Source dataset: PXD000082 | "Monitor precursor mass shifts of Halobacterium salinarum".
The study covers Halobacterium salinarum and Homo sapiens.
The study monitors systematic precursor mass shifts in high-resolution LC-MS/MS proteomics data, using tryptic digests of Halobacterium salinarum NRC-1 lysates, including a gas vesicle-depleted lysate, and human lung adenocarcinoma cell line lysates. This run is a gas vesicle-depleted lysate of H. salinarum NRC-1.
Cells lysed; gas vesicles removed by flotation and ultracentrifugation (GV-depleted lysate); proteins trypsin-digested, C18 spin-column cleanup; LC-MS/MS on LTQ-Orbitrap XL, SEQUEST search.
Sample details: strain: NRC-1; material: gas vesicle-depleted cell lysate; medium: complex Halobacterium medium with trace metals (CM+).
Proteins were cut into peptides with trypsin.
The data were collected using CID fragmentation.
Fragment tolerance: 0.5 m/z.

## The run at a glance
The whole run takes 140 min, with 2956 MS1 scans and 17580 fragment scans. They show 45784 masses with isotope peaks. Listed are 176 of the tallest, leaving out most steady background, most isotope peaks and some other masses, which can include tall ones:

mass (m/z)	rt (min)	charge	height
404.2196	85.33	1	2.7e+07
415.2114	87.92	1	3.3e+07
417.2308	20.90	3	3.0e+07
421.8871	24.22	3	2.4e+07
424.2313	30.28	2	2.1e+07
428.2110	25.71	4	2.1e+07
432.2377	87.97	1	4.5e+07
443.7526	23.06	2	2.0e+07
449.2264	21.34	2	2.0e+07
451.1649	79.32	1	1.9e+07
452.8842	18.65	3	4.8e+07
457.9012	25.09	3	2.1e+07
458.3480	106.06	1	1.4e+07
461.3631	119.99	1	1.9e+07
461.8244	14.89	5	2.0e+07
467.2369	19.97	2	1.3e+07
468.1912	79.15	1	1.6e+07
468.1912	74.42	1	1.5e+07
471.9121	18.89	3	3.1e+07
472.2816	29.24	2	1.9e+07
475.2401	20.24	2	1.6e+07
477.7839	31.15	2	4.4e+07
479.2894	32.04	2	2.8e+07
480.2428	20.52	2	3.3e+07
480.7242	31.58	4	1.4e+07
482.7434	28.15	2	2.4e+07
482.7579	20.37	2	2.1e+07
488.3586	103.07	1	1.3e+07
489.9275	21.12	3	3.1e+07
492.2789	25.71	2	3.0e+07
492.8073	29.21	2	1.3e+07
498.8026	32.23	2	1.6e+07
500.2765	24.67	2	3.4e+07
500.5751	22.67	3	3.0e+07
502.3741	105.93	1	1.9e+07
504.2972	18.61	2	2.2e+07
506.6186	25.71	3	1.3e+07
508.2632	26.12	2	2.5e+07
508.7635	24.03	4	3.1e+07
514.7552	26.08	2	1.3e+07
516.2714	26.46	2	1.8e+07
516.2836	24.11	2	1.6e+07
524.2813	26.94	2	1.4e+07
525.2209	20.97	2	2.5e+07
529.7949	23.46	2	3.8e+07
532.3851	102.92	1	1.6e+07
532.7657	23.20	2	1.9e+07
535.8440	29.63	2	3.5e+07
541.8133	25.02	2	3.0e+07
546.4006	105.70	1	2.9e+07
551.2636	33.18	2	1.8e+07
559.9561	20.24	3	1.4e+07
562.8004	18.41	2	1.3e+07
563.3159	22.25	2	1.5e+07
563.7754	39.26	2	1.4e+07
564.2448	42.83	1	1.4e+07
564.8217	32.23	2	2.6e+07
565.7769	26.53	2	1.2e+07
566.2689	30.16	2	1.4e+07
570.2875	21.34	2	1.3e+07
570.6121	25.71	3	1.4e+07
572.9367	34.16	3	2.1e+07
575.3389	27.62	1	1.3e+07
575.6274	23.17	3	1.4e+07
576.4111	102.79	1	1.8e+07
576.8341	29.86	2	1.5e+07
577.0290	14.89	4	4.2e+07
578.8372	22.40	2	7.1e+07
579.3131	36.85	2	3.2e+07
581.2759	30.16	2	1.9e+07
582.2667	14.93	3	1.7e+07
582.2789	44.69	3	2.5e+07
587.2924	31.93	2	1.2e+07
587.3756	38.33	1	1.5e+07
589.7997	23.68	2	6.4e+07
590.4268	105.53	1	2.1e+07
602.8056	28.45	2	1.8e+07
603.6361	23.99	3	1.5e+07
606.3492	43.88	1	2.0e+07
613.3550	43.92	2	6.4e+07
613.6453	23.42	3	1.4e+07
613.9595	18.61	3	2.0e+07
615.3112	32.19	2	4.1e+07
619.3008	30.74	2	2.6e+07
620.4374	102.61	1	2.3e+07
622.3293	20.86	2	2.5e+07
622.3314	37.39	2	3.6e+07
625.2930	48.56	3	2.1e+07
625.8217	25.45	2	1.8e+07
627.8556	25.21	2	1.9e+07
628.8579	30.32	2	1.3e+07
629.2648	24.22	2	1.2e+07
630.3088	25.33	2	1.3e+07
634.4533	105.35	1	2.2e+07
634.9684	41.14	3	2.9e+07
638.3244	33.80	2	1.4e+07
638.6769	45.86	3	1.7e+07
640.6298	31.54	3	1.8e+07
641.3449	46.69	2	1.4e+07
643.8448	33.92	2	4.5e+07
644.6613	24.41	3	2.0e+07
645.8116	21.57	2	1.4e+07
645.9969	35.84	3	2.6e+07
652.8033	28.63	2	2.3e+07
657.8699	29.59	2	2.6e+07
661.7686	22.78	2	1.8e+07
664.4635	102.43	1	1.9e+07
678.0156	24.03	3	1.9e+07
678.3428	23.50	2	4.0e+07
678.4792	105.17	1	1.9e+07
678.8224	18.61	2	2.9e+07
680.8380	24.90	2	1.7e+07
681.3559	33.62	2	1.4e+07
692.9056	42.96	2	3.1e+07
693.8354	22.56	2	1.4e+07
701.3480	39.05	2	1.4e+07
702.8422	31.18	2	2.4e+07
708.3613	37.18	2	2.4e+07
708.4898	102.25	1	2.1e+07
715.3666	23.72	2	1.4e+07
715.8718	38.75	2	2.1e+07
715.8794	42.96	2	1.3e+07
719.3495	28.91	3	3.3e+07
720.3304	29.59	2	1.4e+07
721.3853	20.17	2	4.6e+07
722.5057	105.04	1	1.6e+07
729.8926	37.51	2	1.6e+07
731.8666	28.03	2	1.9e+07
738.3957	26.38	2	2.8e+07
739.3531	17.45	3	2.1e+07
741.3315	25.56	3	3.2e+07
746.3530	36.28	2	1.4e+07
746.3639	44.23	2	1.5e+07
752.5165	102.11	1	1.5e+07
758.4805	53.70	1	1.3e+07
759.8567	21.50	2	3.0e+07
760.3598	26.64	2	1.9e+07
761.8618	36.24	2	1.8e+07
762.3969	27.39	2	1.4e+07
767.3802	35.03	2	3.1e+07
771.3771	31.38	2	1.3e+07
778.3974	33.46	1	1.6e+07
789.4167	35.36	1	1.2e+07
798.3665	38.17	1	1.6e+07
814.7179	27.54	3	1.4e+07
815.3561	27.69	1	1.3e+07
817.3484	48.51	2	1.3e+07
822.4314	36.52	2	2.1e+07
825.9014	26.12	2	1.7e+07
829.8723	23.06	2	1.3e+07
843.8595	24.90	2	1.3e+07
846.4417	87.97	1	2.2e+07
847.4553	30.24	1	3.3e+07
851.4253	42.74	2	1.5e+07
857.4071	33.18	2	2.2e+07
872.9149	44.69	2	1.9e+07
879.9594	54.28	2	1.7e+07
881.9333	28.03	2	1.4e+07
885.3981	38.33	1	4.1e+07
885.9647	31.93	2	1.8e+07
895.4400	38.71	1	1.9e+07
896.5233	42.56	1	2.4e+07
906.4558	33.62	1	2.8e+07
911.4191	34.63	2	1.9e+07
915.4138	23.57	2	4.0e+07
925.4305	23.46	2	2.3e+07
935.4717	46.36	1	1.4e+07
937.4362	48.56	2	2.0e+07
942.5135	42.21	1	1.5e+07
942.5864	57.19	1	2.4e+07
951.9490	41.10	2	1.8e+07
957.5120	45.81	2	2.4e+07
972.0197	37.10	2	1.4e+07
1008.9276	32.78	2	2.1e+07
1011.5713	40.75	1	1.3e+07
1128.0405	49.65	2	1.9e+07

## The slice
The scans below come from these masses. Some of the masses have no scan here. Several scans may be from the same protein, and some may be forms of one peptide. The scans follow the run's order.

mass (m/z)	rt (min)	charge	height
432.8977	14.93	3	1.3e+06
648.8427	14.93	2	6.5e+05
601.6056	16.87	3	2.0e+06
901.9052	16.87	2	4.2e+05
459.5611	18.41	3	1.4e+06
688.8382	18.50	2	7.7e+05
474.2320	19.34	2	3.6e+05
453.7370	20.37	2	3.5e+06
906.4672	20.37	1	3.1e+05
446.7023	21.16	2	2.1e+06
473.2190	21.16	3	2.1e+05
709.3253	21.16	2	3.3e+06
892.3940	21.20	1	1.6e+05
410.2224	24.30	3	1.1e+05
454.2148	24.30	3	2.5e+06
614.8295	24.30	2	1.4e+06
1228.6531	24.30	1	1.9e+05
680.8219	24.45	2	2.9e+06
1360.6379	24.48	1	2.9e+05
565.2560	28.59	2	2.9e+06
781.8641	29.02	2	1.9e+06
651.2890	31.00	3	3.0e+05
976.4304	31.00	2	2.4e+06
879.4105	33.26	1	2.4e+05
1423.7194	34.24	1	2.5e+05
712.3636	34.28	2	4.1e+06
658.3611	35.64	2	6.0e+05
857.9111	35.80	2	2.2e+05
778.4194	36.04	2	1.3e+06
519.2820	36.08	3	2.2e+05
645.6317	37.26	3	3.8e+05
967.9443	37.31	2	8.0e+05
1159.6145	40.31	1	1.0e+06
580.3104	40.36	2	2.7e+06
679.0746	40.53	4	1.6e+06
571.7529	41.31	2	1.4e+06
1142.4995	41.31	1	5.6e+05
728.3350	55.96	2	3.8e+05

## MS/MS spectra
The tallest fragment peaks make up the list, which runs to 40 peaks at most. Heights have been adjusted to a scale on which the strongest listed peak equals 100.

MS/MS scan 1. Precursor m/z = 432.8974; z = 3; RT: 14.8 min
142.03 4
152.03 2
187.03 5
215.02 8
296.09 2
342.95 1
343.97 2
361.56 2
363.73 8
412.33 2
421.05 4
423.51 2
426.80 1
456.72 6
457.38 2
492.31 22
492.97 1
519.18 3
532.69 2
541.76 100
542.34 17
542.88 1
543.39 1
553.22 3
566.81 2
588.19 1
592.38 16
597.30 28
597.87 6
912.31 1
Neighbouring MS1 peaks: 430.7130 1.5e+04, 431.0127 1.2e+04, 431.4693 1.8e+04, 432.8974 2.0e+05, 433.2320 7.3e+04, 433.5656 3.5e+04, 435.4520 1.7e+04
Suggested sequence: LTVAADDHVVEK - 0.99
Protein: Isochorismatase (entB, Q9HMH5)
Ions assigned:
y10(2+) 541.76
y9(2+) 492.31
y11(2+) 592.38
b2 215.02
y6(2+) 363.73
y8(2+) 456.72
a2 187.03
y7(2+) 421.05
b6-H2O 553.22
b3-H2O 296.09
b7(2+) 343.97

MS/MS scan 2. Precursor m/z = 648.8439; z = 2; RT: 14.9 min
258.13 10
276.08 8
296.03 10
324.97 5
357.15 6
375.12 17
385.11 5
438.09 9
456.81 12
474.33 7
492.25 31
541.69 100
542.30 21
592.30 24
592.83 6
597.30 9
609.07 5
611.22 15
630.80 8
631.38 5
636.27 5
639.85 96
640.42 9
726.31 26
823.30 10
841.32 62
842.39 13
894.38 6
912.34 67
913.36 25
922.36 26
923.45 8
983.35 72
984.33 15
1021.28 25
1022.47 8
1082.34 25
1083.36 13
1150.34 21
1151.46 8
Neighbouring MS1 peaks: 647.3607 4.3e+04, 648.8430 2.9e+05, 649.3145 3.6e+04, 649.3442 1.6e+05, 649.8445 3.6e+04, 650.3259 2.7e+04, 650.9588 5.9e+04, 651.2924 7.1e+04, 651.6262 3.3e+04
Same neutral mass as scan 1, in a different charge state and at about the same time. The peaks in common include that scan's y8(2+), y9(2+), y10(2+) and y11(2+).
Suggested sequence: LTVAADDHVVEK - 0.99
Protein: Isochorismatase (entB, Q9HMH5)
Ions assigned:
y10(2+) 541.69
precursor-H2O(2+) 639.85
y9 983.35
y8 912.34
y7 841.32
y9(2+) 492.25
y6 726.31
b9 922.36
y10 1082.34
y8+i 913.36
y11(2+) 592.30
b11 1150.34
y3 375.12
y9+i 984.33
y5 611.22
y10+i 1083.36
y7+i 842.39
y8(2+) 456.81
b8 823.30
y2-H2O 258.13
b3-H2O 296.03
b5-H2O 438.09
b11+i 1151.46
y2 276.08
b9+i 923.45
y4 474.33
b4 385.11

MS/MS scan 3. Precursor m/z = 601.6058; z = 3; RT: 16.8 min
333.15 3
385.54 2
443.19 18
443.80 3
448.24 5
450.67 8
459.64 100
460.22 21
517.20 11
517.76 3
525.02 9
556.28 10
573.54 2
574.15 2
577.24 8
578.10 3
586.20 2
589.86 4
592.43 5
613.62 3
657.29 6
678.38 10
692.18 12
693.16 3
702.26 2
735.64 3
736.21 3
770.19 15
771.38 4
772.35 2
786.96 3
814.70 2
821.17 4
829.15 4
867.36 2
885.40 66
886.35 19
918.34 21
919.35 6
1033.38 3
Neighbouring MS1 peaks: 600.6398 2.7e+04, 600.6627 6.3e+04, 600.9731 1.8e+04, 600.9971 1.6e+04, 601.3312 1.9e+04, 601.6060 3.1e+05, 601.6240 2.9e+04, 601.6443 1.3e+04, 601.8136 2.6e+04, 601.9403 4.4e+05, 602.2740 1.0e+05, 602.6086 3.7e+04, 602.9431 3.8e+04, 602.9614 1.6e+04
Suggested sequence: LREEELDPEDEDSAR - 0.99
Protein: DUF2150 family protein (VNG_1611C, Q9HPJ2)
Ions assigned:
y8(2+) 459.64
b7 885.40
y8 918.34
b7+i 886.35
b7(2+) 443.19
b13-H2O(2+) or b6 770.19
y6 692.18
y9(2+) 517.20
b9(2+) 556.28
b11(2+) 678.38
y8-H2O(2+) 450.67
y5 577.24
b5 657.29
y8+i 919.35
y4 448.24
y5+i 578.10
y9 1033.38
y3 333.15
y6+i 693.16
b7-H2O 867.36

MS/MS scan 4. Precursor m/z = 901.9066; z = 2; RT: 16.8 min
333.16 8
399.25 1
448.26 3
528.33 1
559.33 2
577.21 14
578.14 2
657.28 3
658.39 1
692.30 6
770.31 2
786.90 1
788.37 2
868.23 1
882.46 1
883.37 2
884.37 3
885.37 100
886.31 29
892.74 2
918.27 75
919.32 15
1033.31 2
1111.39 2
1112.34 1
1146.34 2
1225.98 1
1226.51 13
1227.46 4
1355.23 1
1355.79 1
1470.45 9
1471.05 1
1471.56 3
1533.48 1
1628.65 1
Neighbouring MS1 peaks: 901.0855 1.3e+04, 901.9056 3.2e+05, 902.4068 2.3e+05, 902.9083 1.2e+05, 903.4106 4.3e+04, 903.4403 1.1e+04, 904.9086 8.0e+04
The same neutral mass as scan 3, in a different charge state and at about the same time. Shared peaks include that scan's b5, b7, y3, y4, y5, y6 and y8.
Suggested sequence: LREEELDPEDEDSAR - 0.99
Protein: DUF2150 family protein (VNG_1611C, Q9HPJ2)
Ions assigned:
b7 885.37
y8 918.27
b7+i 886.31
y8+i 919.32
y5 577.21
b10 1226.51
b12 1470.45
y3 333.16
y6 692.30
b10+i 1227.46
b5 657.28
y4 448.26
y10 1146.34
b9 1111.39
y5+i 578.14
b14 1628.65
b9+i 1112.34
b5+i 658.39

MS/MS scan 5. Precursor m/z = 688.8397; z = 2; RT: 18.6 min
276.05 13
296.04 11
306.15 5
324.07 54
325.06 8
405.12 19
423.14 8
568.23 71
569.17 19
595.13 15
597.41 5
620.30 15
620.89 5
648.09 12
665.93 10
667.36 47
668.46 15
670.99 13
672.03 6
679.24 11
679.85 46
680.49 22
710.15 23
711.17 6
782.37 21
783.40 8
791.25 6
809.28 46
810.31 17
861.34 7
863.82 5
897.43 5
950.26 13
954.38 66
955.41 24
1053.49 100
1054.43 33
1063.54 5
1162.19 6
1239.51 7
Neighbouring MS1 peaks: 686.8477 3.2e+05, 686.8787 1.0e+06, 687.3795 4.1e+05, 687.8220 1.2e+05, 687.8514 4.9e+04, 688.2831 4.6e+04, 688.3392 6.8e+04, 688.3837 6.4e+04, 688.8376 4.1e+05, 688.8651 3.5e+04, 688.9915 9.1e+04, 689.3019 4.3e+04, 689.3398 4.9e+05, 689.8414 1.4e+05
Suggested sequence: HWVGDDVPPAAGR - 0.99
Protein: YqjG-type gamma-glutamylcysteinyl-hydroquinonereductase (VNG_2281C, Q9HN26)
Ions assigned:
y11 1053.49
y6 568.23
y10 954.38
b2 324.07
y7 667.36
precursor-H2O(2+) 679.85
b7 809.28
y11+i 1054.43
y10+i 955.41
b6 710.15
y8 782.37
b3-H2O 405.12
y6+i 569.17
b7+i 810.31
y12(2+) 620.30
b5 595.13
y7+i 668.46
a2 296.04
b3 423.14
y8+i 783.40
y12 1239.51
b6+i 711.17
b7-H2O 791.25
y9 897.43
b2-H2O 306.15

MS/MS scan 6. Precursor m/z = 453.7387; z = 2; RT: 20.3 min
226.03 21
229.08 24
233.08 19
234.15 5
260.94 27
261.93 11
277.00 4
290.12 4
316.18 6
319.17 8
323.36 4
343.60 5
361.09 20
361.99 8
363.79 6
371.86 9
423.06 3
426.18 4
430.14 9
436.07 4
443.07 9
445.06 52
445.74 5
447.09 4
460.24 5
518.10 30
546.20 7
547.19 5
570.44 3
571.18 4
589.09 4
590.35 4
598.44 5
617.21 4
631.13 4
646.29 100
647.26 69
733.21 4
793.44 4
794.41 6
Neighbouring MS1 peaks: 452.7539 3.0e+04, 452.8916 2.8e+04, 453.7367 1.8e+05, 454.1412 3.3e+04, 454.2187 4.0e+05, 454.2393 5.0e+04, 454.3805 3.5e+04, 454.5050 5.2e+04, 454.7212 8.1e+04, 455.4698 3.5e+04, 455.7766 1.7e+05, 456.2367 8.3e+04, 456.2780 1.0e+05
Suggested sequence: LFGEVADR - 0.99
Protein: Isochorismatase (entB, Q9HMH5)
Ions assigned:
y6 646.29
precursor-H2O(2+) 445.06
b2 260.94
y3 361.09
a2 233.08
y4-NH3 443.07
b5 546.20
y4 460.24
y7 793.44
b4 447.09
y5-H2O 571.18
b6 617.21

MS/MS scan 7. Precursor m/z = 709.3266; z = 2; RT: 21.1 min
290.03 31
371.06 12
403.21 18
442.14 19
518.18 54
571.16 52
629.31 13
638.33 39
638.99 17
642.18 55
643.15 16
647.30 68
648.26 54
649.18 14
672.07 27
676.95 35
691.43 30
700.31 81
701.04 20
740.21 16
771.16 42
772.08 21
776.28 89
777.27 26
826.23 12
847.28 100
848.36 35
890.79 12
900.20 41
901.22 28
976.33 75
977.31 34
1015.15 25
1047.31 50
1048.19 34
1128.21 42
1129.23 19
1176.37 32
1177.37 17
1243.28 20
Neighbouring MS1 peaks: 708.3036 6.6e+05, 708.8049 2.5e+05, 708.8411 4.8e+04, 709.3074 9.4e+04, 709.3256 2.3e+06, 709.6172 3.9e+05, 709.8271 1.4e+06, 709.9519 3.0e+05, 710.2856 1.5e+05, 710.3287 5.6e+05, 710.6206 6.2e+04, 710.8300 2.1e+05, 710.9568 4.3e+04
Suggested sequence: AAVEAEAEEDLDR - 0.99
Protein: DUF2150 family protein (VNG_1611C, Q9HPJ2)
Ions assigned:
y7 847.28
y6 776.28
precursor-H2O(2+) 700.31
y8 976.33
y5 647.30
b7 642.18
y4 518.18
b6 571.16
y9 1047.31
b8 771.16
b9 900.20
y11(2+) 638.33
y7+i 848.36
y9+i 1048.19
y8+i 977.31
y10 1176.37
y2 290.03
b9+i 901.22
y6+i 777.27
b8+i 772.08
b12 1243.28
precursor-NH3(2+) 701.04
b5 442.14
y3 403.21
y10+i 1177.37
b7+i 643.15
y11-H2O(2+) or y5-H2O 629.31
b4 371.06

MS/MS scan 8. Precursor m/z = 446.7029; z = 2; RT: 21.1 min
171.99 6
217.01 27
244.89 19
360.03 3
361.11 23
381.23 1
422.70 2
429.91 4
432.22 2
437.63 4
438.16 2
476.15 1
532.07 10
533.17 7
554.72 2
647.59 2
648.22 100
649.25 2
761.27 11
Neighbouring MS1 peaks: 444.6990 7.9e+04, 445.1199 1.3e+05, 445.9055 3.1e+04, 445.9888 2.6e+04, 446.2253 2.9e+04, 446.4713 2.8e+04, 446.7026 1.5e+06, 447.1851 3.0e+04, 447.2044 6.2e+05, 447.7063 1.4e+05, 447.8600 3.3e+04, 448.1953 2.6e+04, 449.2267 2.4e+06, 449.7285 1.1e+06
Suggested sequence: MIDGDWR - 0.99
Protein: YqjG-type gamma-glutamylcysteinyl-hydroquinonereductase (VNG_2281C, Q9HN26)
Ions assigned:
y5 648.22
a2 217.01
y2 361.11
b2 244.89
y6 761.27
b5 532.07
precursor-H2O(2+) 437.63
b3 360.03
y5+i 649.25
y3 476.15

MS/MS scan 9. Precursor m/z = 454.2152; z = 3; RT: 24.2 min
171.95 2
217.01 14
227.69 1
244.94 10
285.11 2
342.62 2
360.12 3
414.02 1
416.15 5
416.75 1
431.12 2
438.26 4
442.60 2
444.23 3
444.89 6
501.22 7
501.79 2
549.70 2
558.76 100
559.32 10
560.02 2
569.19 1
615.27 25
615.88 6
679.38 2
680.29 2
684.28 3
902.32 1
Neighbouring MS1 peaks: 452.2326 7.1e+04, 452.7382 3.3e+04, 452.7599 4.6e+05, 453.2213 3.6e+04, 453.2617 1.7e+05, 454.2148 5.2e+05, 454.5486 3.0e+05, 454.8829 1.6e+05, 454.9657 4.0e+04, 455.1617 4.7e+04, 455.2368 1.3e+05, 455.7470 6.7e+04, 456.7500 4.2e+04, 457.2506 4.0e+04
Suggested sequence: MLDVAFDDHAAR - 0.99
Protein: YqjG-type gamma-glutamylcysteinyl-hydroquinonereductase (VNG_2281C, Q9HN26)
Ions assigned:
y11(2+) 615.27
a2 217.01
b2 244.94
y9(2+) 501.22
y7(2+) 416.15
y6 684.28
b3 360.12

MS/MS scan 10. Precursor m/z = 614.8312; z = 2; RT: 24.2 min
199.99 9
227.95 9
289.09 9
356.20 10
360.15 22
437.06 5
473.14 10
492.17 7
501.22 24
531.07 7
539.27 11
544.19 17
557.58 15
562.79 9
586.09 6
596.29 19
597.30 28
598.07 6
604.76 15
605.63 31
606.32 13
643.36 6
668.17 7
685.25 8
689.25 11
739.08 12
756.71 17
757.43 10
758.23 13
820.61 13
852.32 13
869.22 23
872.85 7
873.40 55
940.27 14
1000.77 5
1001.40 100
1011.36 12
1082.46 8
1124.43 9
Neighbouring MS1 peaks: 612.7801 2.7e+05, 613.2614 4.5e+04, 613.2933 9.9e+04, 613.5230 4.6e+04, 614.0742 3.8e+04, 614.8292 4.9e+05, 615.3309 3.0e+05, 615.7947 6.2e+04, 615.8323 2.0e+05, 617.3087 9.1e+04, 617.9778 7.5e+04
Suggested sequence: NLQDDVAIAAAK - 0.99
Protein: DUF2150 family protein (VNG_1611C, Q9HPJ2)
Ions assigned:
y10 1001.40
y9 873.40
precursor-H2O(2+) 605.63
y10(2+) 501.22
b8 869.22
y4 360.15
y6 544.19
y11(2+) 557.58
b9 940.27
y8 758.23
b8-NH3 852.32
b7-NH3 739.08
b10 1011.36
b3 356.20
y5 473.14
y3 289.09
a2 or y2-H2O 199.99
b2 227.95
b11 1082.46
b6 685.25
b6-NH3 668.17
y10-H2O(2+) 492.17
b5 586.09
y7 643.36
y9(2+) 437.06

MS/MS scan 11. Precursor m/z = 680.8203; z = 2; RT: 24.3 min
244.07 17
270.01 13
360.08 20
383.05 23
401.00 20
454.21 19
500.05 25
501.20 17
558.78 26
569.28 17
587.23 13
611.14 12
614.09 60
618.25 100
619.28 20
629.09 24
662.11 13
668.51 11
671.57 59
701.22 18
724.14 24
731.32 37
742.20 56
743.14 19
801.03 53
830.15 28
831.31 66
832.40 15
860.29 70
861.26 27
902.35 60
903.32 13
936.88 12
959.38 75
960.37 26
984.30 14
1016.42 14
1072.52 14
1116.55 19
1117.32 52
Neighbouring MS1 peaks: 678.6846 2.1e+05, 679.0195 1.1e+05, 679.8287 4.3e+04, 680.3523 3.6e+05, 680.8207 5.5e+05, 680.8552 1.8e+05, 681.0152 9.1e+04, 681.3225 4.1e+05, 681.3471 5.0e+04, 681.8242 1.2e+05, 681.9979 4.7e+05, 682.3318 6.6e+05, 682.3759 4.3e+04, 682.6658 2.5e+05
Suggested sequence: MLDVAFDDHAAR - 0.99
Protein: YqjG-type gamma-glutamylcysteinyl-hydroquinonereductase (VNG_2281C, Q9HN26)
Ions assigned:
y7 831.31
y8 902.35
precursor-H2O(2+) 671.57
y10(2+) 558.78
b3 360.08
y10 1116.55
y4 454.21
y5 569.28
y7+i 832.40
a9 1016.42
y8+i 903.32

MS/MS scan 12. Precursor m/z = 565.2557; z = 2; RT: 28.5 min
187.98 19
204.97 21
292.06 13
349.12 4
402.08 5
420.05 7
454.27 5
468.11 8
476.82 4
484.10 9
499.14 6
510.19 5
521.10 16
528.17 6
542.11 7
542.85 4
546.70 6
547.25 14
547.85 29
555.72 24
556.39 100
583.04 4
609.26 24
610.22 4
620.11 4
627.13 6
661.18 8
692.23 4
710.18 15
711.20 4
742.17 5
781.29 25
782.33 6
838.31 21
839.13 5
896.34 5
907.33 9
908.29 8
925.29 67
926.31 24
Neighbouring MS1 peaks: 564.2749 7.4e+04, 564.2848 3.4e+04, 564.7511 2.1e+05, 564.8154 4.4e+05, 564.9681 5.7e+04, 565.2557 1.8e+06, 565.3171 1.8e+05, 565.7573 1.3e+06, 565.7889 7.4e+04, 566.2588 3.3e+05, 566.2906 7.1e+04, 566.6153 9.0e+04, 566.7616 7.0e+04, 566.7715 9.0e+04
Suggested sequence: WGEHVTAGSW - 0.99
Protein: Isochorismatase (entB, Q9HMH5)
Ions assigned:
precursor-H2O(2+) 556.39
b9 925.29
b7 781.29
b9+i 926.31
b5 609.26
b8 838.31
y1 204.97
y1-NH3 187.98
y5 521.10
b6 710.18
y2 292.06
b9-H2O 907.33
y4 420.05
b7+i 782.33
b4 510.19
b8+i 839.13
y4-H2O 402.08
b5+i 610.22
b6-H2O 692.23
y3 349.12
y6 620.11
b6+i 711.20

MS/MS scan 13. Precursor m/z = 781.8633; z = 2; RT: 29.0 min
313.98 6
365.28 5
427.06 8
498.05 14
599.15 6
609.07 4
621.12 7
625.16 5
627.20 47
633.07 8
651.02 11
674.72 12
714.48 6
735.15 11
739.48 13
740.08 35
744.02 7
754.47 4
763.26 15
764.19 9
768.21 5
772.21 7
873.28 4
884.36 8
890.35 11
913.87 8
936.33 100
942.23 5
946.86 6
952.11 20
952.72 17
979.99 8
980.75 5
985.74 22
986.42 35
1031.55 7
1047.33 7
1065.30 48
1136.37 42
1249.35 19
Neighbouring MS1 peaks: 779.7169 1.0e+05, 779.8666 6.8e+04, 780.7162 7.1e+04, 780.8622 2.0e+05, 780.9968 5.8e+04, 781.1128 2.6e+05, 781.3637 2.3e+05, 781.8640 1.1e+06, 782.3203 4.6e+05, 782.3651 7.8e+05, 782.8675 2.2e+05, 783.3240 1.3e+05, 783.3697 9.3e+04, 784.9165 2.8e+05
Suggested sequence: DVVLAEPAFDDEDK - 0.99
Protein: DUF2150 family protein (VNG_1611C, Q9HPJ2)
Ions assigned:
y8 936.33
y9 1065.30
b6 627.20
y10 1136.37
y11 1249.35
b5 498.05
y12(2+) 674.72
b4 427.06
y9-H2O 1047.33
y5 621.12
a6 599.15
b3 313.98
b9 942.23
y11(2+) 625.16
y6 768.21
b6-H2O 609.07

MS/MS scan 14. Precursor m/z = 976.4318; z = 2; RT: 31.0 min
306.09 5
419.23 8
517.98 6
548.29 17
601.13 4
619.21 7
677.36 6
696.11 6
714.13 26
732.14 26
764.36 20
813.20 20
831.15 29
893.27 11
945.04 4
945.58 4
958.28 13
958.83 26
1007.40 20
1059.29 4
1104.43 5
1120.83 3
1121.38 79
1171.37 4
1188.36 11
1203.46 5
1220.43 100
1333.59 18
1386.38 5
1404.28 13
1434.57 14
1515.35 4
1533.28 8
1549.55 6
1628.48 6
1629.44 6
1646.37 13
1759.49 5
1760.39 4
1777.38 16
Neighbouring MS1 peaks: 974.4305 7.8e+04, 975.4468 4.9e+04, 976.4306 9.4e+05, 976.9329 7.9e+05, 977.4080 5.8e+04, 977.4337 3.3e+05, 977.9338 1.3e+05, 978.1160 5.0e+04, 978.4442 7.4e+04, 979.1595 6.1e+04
Suggested sequence: DTDADTIVNNESEEIMR - 0.99
Protein: YqjG-type gamma-glutamylcysteinyl-hydroquinonereductase (VNG_2281C, Q9HN26)
Ions assigned:
y10 1220.43
y9 1121.38
b8 831.15
b7-H2O 714.13
b7 732.14
b8-H2O 813.20
y8 1007.40
y6 764.36
y11 1333.59
y4 548.29
b16 1777.38
y12 1434.57
b15 1646.37
b13 1404.28
b11 1188.36
y7 893.27
b14 1533.28
y3 419.23
b6 619.21
b5 517.98
b15-H2O 1628.48
y13 1549.55
y5 677.36
b13-H2O 1386.38
y9-NH3 1104.43
y2 306.09
b16-H2O 1759.49
y10-NH3 1203.46
b14-H2O 1515.35
b10 1059.29
b6-H2O 601.13
b16-H2O+i 1760.39
b11-NH3 1171.37

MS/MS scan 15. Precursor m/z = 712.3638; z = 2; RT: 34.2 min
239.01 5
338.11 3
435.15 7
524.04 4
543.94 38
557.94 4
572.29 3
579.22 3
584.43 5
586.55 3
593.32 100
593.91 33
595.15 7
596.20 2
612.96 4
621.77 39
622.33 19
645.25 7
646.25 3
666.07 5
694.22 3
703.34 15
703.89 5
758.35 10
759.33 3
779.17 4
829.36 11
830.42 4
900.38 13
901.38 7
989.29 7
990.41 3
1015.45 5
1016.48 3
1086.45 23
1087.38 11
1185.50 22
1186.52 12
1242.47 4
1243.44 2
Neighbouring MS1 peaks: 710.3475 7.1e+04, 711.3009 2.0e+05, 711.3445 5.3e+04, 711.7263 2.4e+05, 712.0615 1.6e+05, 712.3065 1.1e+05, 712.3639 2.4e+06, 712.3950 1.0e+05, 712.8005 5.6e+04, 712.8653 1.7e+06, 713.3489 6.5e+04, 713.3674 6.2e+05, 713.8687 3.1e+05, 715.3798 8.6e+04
Suggested sequence: DYRPILAADAVGY - 0.99
Protein: Isochorismatase (entB, Q9HMH5)
Ions assigned:
b11(2+) 593.32
b12(2+) 621.77
b10(2+) 543.94
b10 1086.45
b11 1185.50
precursor-H2O(2+) 703.34
b8 900.38
b11+i 1186.52
b10+i 1087.38
b7 829.36
b6 758.35
b3 435.15
y10 989.29
b5 645.25
b8+i 901.38
b9 1015.45
y7 666.07
y2 239.01
y5 524.04
y8 779.17
b12 1242.47
b7+i 830.42
y10+i 990.41
b6+i 759.33
y3 338.11
b9+i 1016.48
b5+i 646.25
b12+i 1243.44

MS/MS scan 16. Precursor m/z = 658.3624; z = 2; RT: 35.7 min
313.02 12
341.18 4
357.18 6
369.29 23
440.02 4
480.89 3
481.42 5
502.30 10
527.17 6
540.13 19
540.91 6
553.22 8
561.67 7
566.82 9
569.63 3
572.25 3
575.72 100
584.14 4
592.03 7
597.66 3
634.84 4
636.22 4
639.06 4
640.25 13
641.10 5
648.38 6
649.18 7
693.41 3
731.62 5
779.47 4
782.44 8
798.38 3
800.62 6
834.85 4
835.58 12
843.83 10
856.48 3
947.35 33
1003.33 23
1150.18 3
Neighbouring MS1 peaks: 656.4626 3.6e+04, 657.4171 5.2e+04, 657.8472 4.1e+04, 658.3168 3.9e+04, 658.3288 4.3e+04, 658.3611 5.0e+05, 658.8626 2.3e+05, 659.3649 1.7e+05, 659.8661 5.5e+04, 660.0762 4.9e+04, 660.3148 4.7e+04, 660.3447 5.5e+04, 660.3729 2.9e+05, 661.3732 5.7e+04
Suggested sequence: RLVPTGPNPAFF - 0.65
Protein: YqjG-type gamma-glutamylcysteinyl-hydroquinonereductase (VNG_2281C, Q9HN26), if the peptide is right
Ions assigned:
b11(2+) 575.72
y9 947.35
b10 1003.33
b3 369.29
y2 313.02
b8 835.58
b10(2+) 502.30
y4 481.42
a3 341.18
a7 693.41

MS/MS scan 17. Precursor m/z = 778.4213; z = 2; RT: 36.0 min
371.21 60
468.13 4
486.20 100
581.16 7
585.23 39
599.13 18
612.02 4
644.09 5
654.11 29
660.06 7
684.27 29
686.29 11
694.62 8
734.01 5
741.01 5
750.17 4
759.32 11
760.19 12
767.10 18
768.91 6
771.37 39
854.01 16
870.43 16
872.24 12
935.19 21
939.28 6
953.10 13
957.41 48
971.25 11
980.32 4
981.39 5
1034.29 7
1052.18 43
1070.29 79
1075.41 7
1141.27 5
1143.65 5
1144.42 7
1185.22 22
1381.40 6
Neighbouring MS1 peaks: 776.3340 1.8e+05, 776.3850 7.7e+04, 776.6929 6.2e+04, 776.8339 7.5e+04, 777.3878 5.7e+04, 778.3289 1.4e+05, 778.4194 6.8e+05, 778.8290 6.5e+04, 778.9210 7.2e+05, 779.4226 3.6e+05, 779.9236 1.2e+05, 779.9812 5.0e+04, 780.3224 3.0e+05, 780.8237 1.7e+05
Suggested sequence: GLEDAISVSVVDPVR - 0.99
Protein: YqjG-type gamma-glutamylcysteinyl-hydroquinonereductase (VNG_2281C, Q9HN26)
Ions assigned:
y4 or b5 486.20
y10 or b11 1070.29
y3 371.21
y9 957.41
y5 585.23
y7 771.37
y6 684.27
b12 1185.22
b6 599.13
b8-H2O 767.10
y8 870.43
b9 872.24
b10 971.25
b7 686.29
b6-H2O 581.16
y9-H2O 939.28
b14 1381.40
y14-H2O(2+) 741.01

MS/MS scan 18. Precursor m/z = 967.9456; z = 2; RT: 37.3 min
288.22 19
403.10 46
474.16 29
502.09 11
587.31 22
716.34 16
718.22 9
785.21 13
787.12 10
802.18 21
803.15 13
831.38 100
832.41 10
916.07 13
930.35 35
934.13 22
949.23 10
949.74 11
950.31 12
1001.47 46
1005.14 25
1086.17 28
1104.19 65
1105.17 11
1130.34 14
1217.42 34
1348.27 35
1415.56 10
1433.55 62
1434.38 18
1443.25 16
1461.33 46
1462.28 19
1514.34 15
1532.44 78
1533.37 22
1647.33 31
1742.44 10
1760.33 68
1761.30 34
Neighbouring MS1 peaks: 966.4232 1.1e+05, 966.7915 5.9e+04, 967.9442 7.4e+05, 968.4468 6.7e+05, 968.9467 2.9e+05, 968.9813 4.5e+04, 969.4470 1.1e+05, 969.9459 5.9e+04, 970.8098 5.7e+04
Suggested sequence: DSEAVSESEAVDELADIR - 0.99
Protein: DUF2150 family protein (VNG_1611C, Q9HPJ2)
Ions assigned:
y7 831.38
y14 or b15 1532.44
b17 1760.33
b11 1104.19
y13 1433.55
b14 1461.33
y9 1001.47
y3 403.10
y8 930.35
b13 1348.27
b17+i 1761.30
y11 1217.42
b16 1647.33
y4 474.16
b11-H2O 1086.17
b10 1005.14
b9 934.13
y5 587.31
y15(2+) 802.18
y2 288.22
b14+i 1462.28
y13+i 1434.38
y6 716.34
y10 1130.34
b9-H2O 916.07
b5 502.09
b11+i 1105.17
y13-H2O 1415.56
b17-H2O 1742.44
b8-H2O 787.12
y7+i 832.41
b7 718.22

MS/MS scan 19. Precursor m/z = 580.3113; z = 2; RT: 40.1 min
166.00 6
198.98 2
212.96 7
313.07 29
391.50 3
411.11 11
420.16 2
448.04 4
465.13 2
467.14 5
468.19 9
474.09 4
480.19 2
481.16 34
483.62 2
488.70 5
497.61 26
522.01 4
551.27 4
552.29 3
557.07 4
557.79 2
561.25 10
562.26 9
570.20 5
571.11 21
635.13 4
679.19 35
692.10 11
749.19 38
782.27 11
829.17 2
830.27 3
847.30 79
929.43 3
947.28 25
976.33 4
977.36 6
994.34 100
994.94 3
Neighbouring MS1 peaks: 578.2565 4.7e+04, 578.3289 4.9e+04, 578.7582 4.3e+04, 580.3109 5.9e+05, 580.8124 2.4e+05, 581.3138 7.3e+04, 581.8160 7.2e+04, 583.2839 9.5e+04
Suggested sequence: LVPTGPNPAFF - 0.99
Protein: YqjG-type gamma-glutamylcysteinyl-hydroquinonereductase (VNG_2281C, Q9HN26)
Ions assigned:
b10 994.34
b9 847.30
y7 749.19
b7 679.19
y4 481.16
y2 313.07
y9 947.28
precursor-H2O(2+) 571.11
b4 411.11
y6 692.10
b5 468.19
b2 212.96
b10-NH3 977.36
y1 166.00
b10-H2O 976.33
b9-NH3 830.27
y9-H2O 929.43

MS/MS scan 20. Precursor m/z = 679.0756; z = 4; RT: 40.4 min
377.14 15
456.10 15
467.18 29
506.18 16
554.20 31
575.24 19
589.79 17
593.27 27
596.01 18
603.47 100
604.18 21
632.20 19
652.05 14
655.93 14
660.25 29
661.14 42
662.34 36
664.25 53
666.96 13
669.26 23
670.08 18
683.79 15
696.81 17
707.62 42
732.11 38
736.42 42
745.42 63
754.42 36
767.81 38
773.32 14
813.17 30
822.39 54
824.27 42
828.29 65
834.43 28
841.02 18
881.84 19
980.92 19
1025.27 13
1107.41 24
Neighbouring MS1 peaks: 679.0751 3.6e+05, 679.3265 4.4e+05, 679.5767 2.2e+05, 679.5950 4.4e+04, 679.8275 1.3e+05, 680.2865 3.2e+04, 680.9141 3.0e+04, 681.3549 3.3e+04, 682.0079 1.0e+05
Suggested sequence: unidentified

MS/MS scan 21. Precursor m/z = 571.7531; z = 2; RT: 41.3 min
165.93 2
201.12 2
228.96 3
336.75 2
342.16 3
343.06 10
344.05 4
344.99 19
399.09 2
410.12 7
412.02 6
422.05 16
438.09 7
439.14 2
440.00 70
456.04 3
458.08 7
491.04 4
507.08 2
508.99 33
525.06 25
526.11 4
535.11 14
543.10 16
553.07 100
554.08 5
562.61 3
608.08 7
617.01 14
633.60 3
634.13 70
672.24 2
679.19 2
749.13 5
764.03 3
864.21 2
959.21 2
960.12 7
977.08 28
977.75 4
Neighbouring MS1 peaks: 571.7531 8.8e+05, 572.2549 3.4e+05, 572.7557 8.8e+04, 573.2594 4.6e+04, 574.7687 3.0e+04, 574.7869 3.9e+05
Suggested sequence: AYDNAVDDLF - 0.99
Protein: YqjG-type gamma-glutamylcysteinyl-hydroquinonereductase (VNG_2281C, Q9HN26)
Ions assigned:
b6 634.13
y4 508.99
b9 977.08
b5 535.11
b6-NH3 617.01
y5 608.08
b9-NH3 960.12
b7 749.13
y4-H2O 491.04
precursor-H2O(2+) 562.61
y1 165.93
b9-H2O 959.21
y6 679.19
b8 864.21

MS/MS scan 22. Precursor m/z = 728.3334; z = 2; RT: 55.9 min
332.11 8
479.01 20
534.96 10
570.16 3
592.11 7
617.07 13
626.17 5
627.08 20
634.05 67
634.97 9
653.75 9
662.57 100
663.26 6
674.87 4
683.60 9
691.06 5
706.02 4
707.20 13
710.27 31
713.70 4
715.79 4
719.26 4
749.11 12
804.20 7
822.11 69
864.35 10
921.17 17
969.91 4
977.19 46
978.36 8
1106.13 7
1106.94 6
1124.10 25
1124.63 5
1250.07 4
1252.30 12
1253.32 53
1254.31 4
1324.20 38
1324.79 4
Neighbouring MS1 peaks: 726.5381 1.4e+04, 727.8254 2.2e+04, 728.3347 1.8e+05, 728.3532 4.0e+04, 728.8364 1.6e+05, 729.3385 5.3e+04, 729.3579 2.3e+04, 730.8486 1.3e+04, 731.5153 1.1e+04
Compared with scan 21, the neutral mass is about 313.16 Da heavier. Recurring here: scan 21's b5, b6, b7, b8 and b9. Moved by the same mass: that scan's y1 to 479.01 (y4 here), y4 to 822.11 (y7 here), y5 to 921.17 (y8 here).
Suggested sequence: AYDNAVDDLFEAL - 0.99
Protein: YqjG-type gamma-glutamylcysteinyl-hydroquinonereductase (VNG_2281C, Q9HN26)
Ions assigned:
y7 822.11
b6 634.05
b11 1253.32
b9 977.19
b12 1324.20
b10 1124.10
y4 479.01
y8 921.17
b6-NH3 617.07
y6 707.20
b7 749.11
b8 864.35
b5 534.96
b6+i 634.97
b9+i 978.36
y3 332.11
y5 592.11
y7-H2O 804.20
precursor-H2O(2+) 719.26
b11+i 1254.31

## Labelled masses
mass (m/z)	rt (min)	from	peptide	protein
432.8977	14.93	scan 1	LTVAADDHVVEK	entB
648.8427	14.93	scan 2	LTVAADDHVVEK	entB
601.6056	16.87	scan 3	LREEELDPEDEDSAR	DUF2150 family protein (Q9HPJ2)
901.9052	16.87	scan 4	LREEELDPEDEDSAR	DUF2150 family protein (Q9HPJ2)
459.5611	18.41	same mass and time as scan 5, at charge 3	HWVGDDVPPAAGR	YqjG-type gamma-glutamylcysteinyl-hydroquinonereductase (Q9HN26)
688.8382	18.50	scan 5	HWVGDDVPPAAGR	YqjG-type gamma-glutamylcysteinyl-hydroquinonereductase (Q9HN26)
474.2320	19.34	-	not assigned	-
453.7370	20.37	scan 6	LFGEVADR	entB
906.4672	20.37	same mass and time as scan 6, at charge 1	LFGEVADR	entB
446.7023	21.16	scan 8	MIDGDWR	YqjG-type gamma-glutamylcysteinyl-hydroquinonereductase (Q9HN26)
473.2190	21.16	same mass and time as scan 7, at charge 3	AAVEAEAEEDLDR	DUF2150 family protein (Q9HPJ2)
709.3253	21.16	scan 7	AAVEAEAEEDLDR	DUF2150 family protein (Q9HPJ2)
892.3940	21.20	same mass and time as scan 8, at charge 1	MIDGDWR	YqjG-type gamma-glutamylcysteinyl-hydroquinonereductase (Q9HN26)
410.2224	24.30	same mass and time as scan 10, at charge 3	NLQDDVAIAAAK	DUF2150 family protein (Q9HPJ2)
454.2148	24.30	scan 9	MLDVAFDDHAAR	YqjG-type gamma-glutamylcysteinyl-hydroquinonereductase (Q9HN26)
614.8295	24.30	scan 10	NLQDDVAIAAAK	DUF2150 family protein (Q9HPJ2)
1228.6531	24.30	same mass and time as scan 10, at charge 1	NLQDDVAIAAAK	DUF2150 family protein (Q9HPJ2)
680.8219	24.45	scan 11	MLDVAFDDHAAR	YqjG-type gamma-glutamylcysteinyl-hydroquinonereductase (Q9HN26)
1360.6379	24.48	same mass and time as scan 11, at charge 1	MLDVAFDDHAAR	YqjG-type gamma-glutamylcysteinyl-hydroquinonereductase (Q9HN26)
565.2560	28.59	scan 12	WGEHVTAGSW	entB
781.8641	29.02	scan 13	DVVLAEPAFDDEDK	DUF2150 family protein (Q9HPJ2)
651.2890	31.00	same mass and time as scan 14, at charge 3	DTDADTIVNNESEEIMR	YqjG-type gamma-glutamylcysteinyl-hydroquinonereductase (Q9HN26)
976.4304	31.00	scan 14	DTDADTIVNNESEEIMR	YqjG-type gamma-glutamylcysteinyl-hydroquinonereductase (Q9HN26)
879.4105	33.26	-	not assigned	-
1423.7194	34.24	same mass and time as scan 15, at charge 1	DYRPILAADAVGY	entB
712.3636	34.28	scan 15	DYRPILAADAVGY	entB
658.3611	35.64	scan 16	RLVPTGPNPAFF (uncertain)	YqjG-type gamma-glutamylcysteinyl-hydroquinonereductase (Q9HN26), if the peptide is right
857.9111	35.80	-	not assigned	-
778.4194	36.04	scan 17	GLEDAISVSVVDPVR	YqjG-type gamma-glutamylcysteinyl-hydroquinonereductase (Q9HN26)
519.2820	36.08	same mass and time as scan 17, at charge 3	GLEDAISVSVVDPVR	YqjG-type gamma-glutamylcysteinyl-hydroquinonereductase (Q9HN26)
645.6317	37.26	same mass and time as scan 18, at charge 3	DSEAVSESEAVDELADIR	DUF2150 family protein (Q9HPJ2)
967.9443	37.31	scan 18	DSEAVSESEAVDELADIR	DUF2150 family protein (Q9HPJ2)
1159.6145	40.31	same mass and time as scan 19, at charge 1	LVPTGPNPAFF	YqjG-type gamma-glutamylcysteinyl-hydroquinonereductase (Q9HN26)
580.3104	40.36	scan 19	LVPTGPNPAFF	YqjG-type gamma-glutamylcysteinyl-hydroquinonereductase (Q9HN26)
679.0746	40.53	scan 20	not assigned	-
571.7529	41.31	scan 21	AYDNAVDDLF	YqjG-type gamma-glutamylcysteinyl-hydroquinonereductase (Q9HN26)
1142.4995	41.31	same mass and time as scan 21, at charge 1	AYDNAVDDLF	YqjG-type gamma-glutamylcysteinyl-hydroquinonereductase (Q9HN26)
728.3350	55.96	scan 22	AYDNAVDDLFEAL	YqjG-type gamma-glutamylcysteinyl-hydroquinonereductase (Q9HN26)

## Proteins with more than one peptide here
- Scans 1, 2, 6, 12 and 15: 4 peptides of Isochorismatase (entB, Q9HMH5). These scans cover residues 76-85, 93-104, 149-161 and 177-184 of its 190 residues.
- Scans 3, 4, 7, 10, 13 and 18: 5 peptides of DUF2150 family protein (VNG_1611C, Q9HPJ2). These scans cover residues 21-35, 39-50, 56-87 and 125-137 of its 195 residues.
- Scans 5, 8, 9, 11, 14, 17, 19, 21 and 22: 8 peptides of YqjG-type gamma-glutamylcysteinyl-hydroquinonereductase (VNG_2281C, Q9HN26). These scans cover residues 4-10, 33-45, 68-82, 129-157, 196-208 and 299-309 of its 327 residues. Scan 16 may belong here too.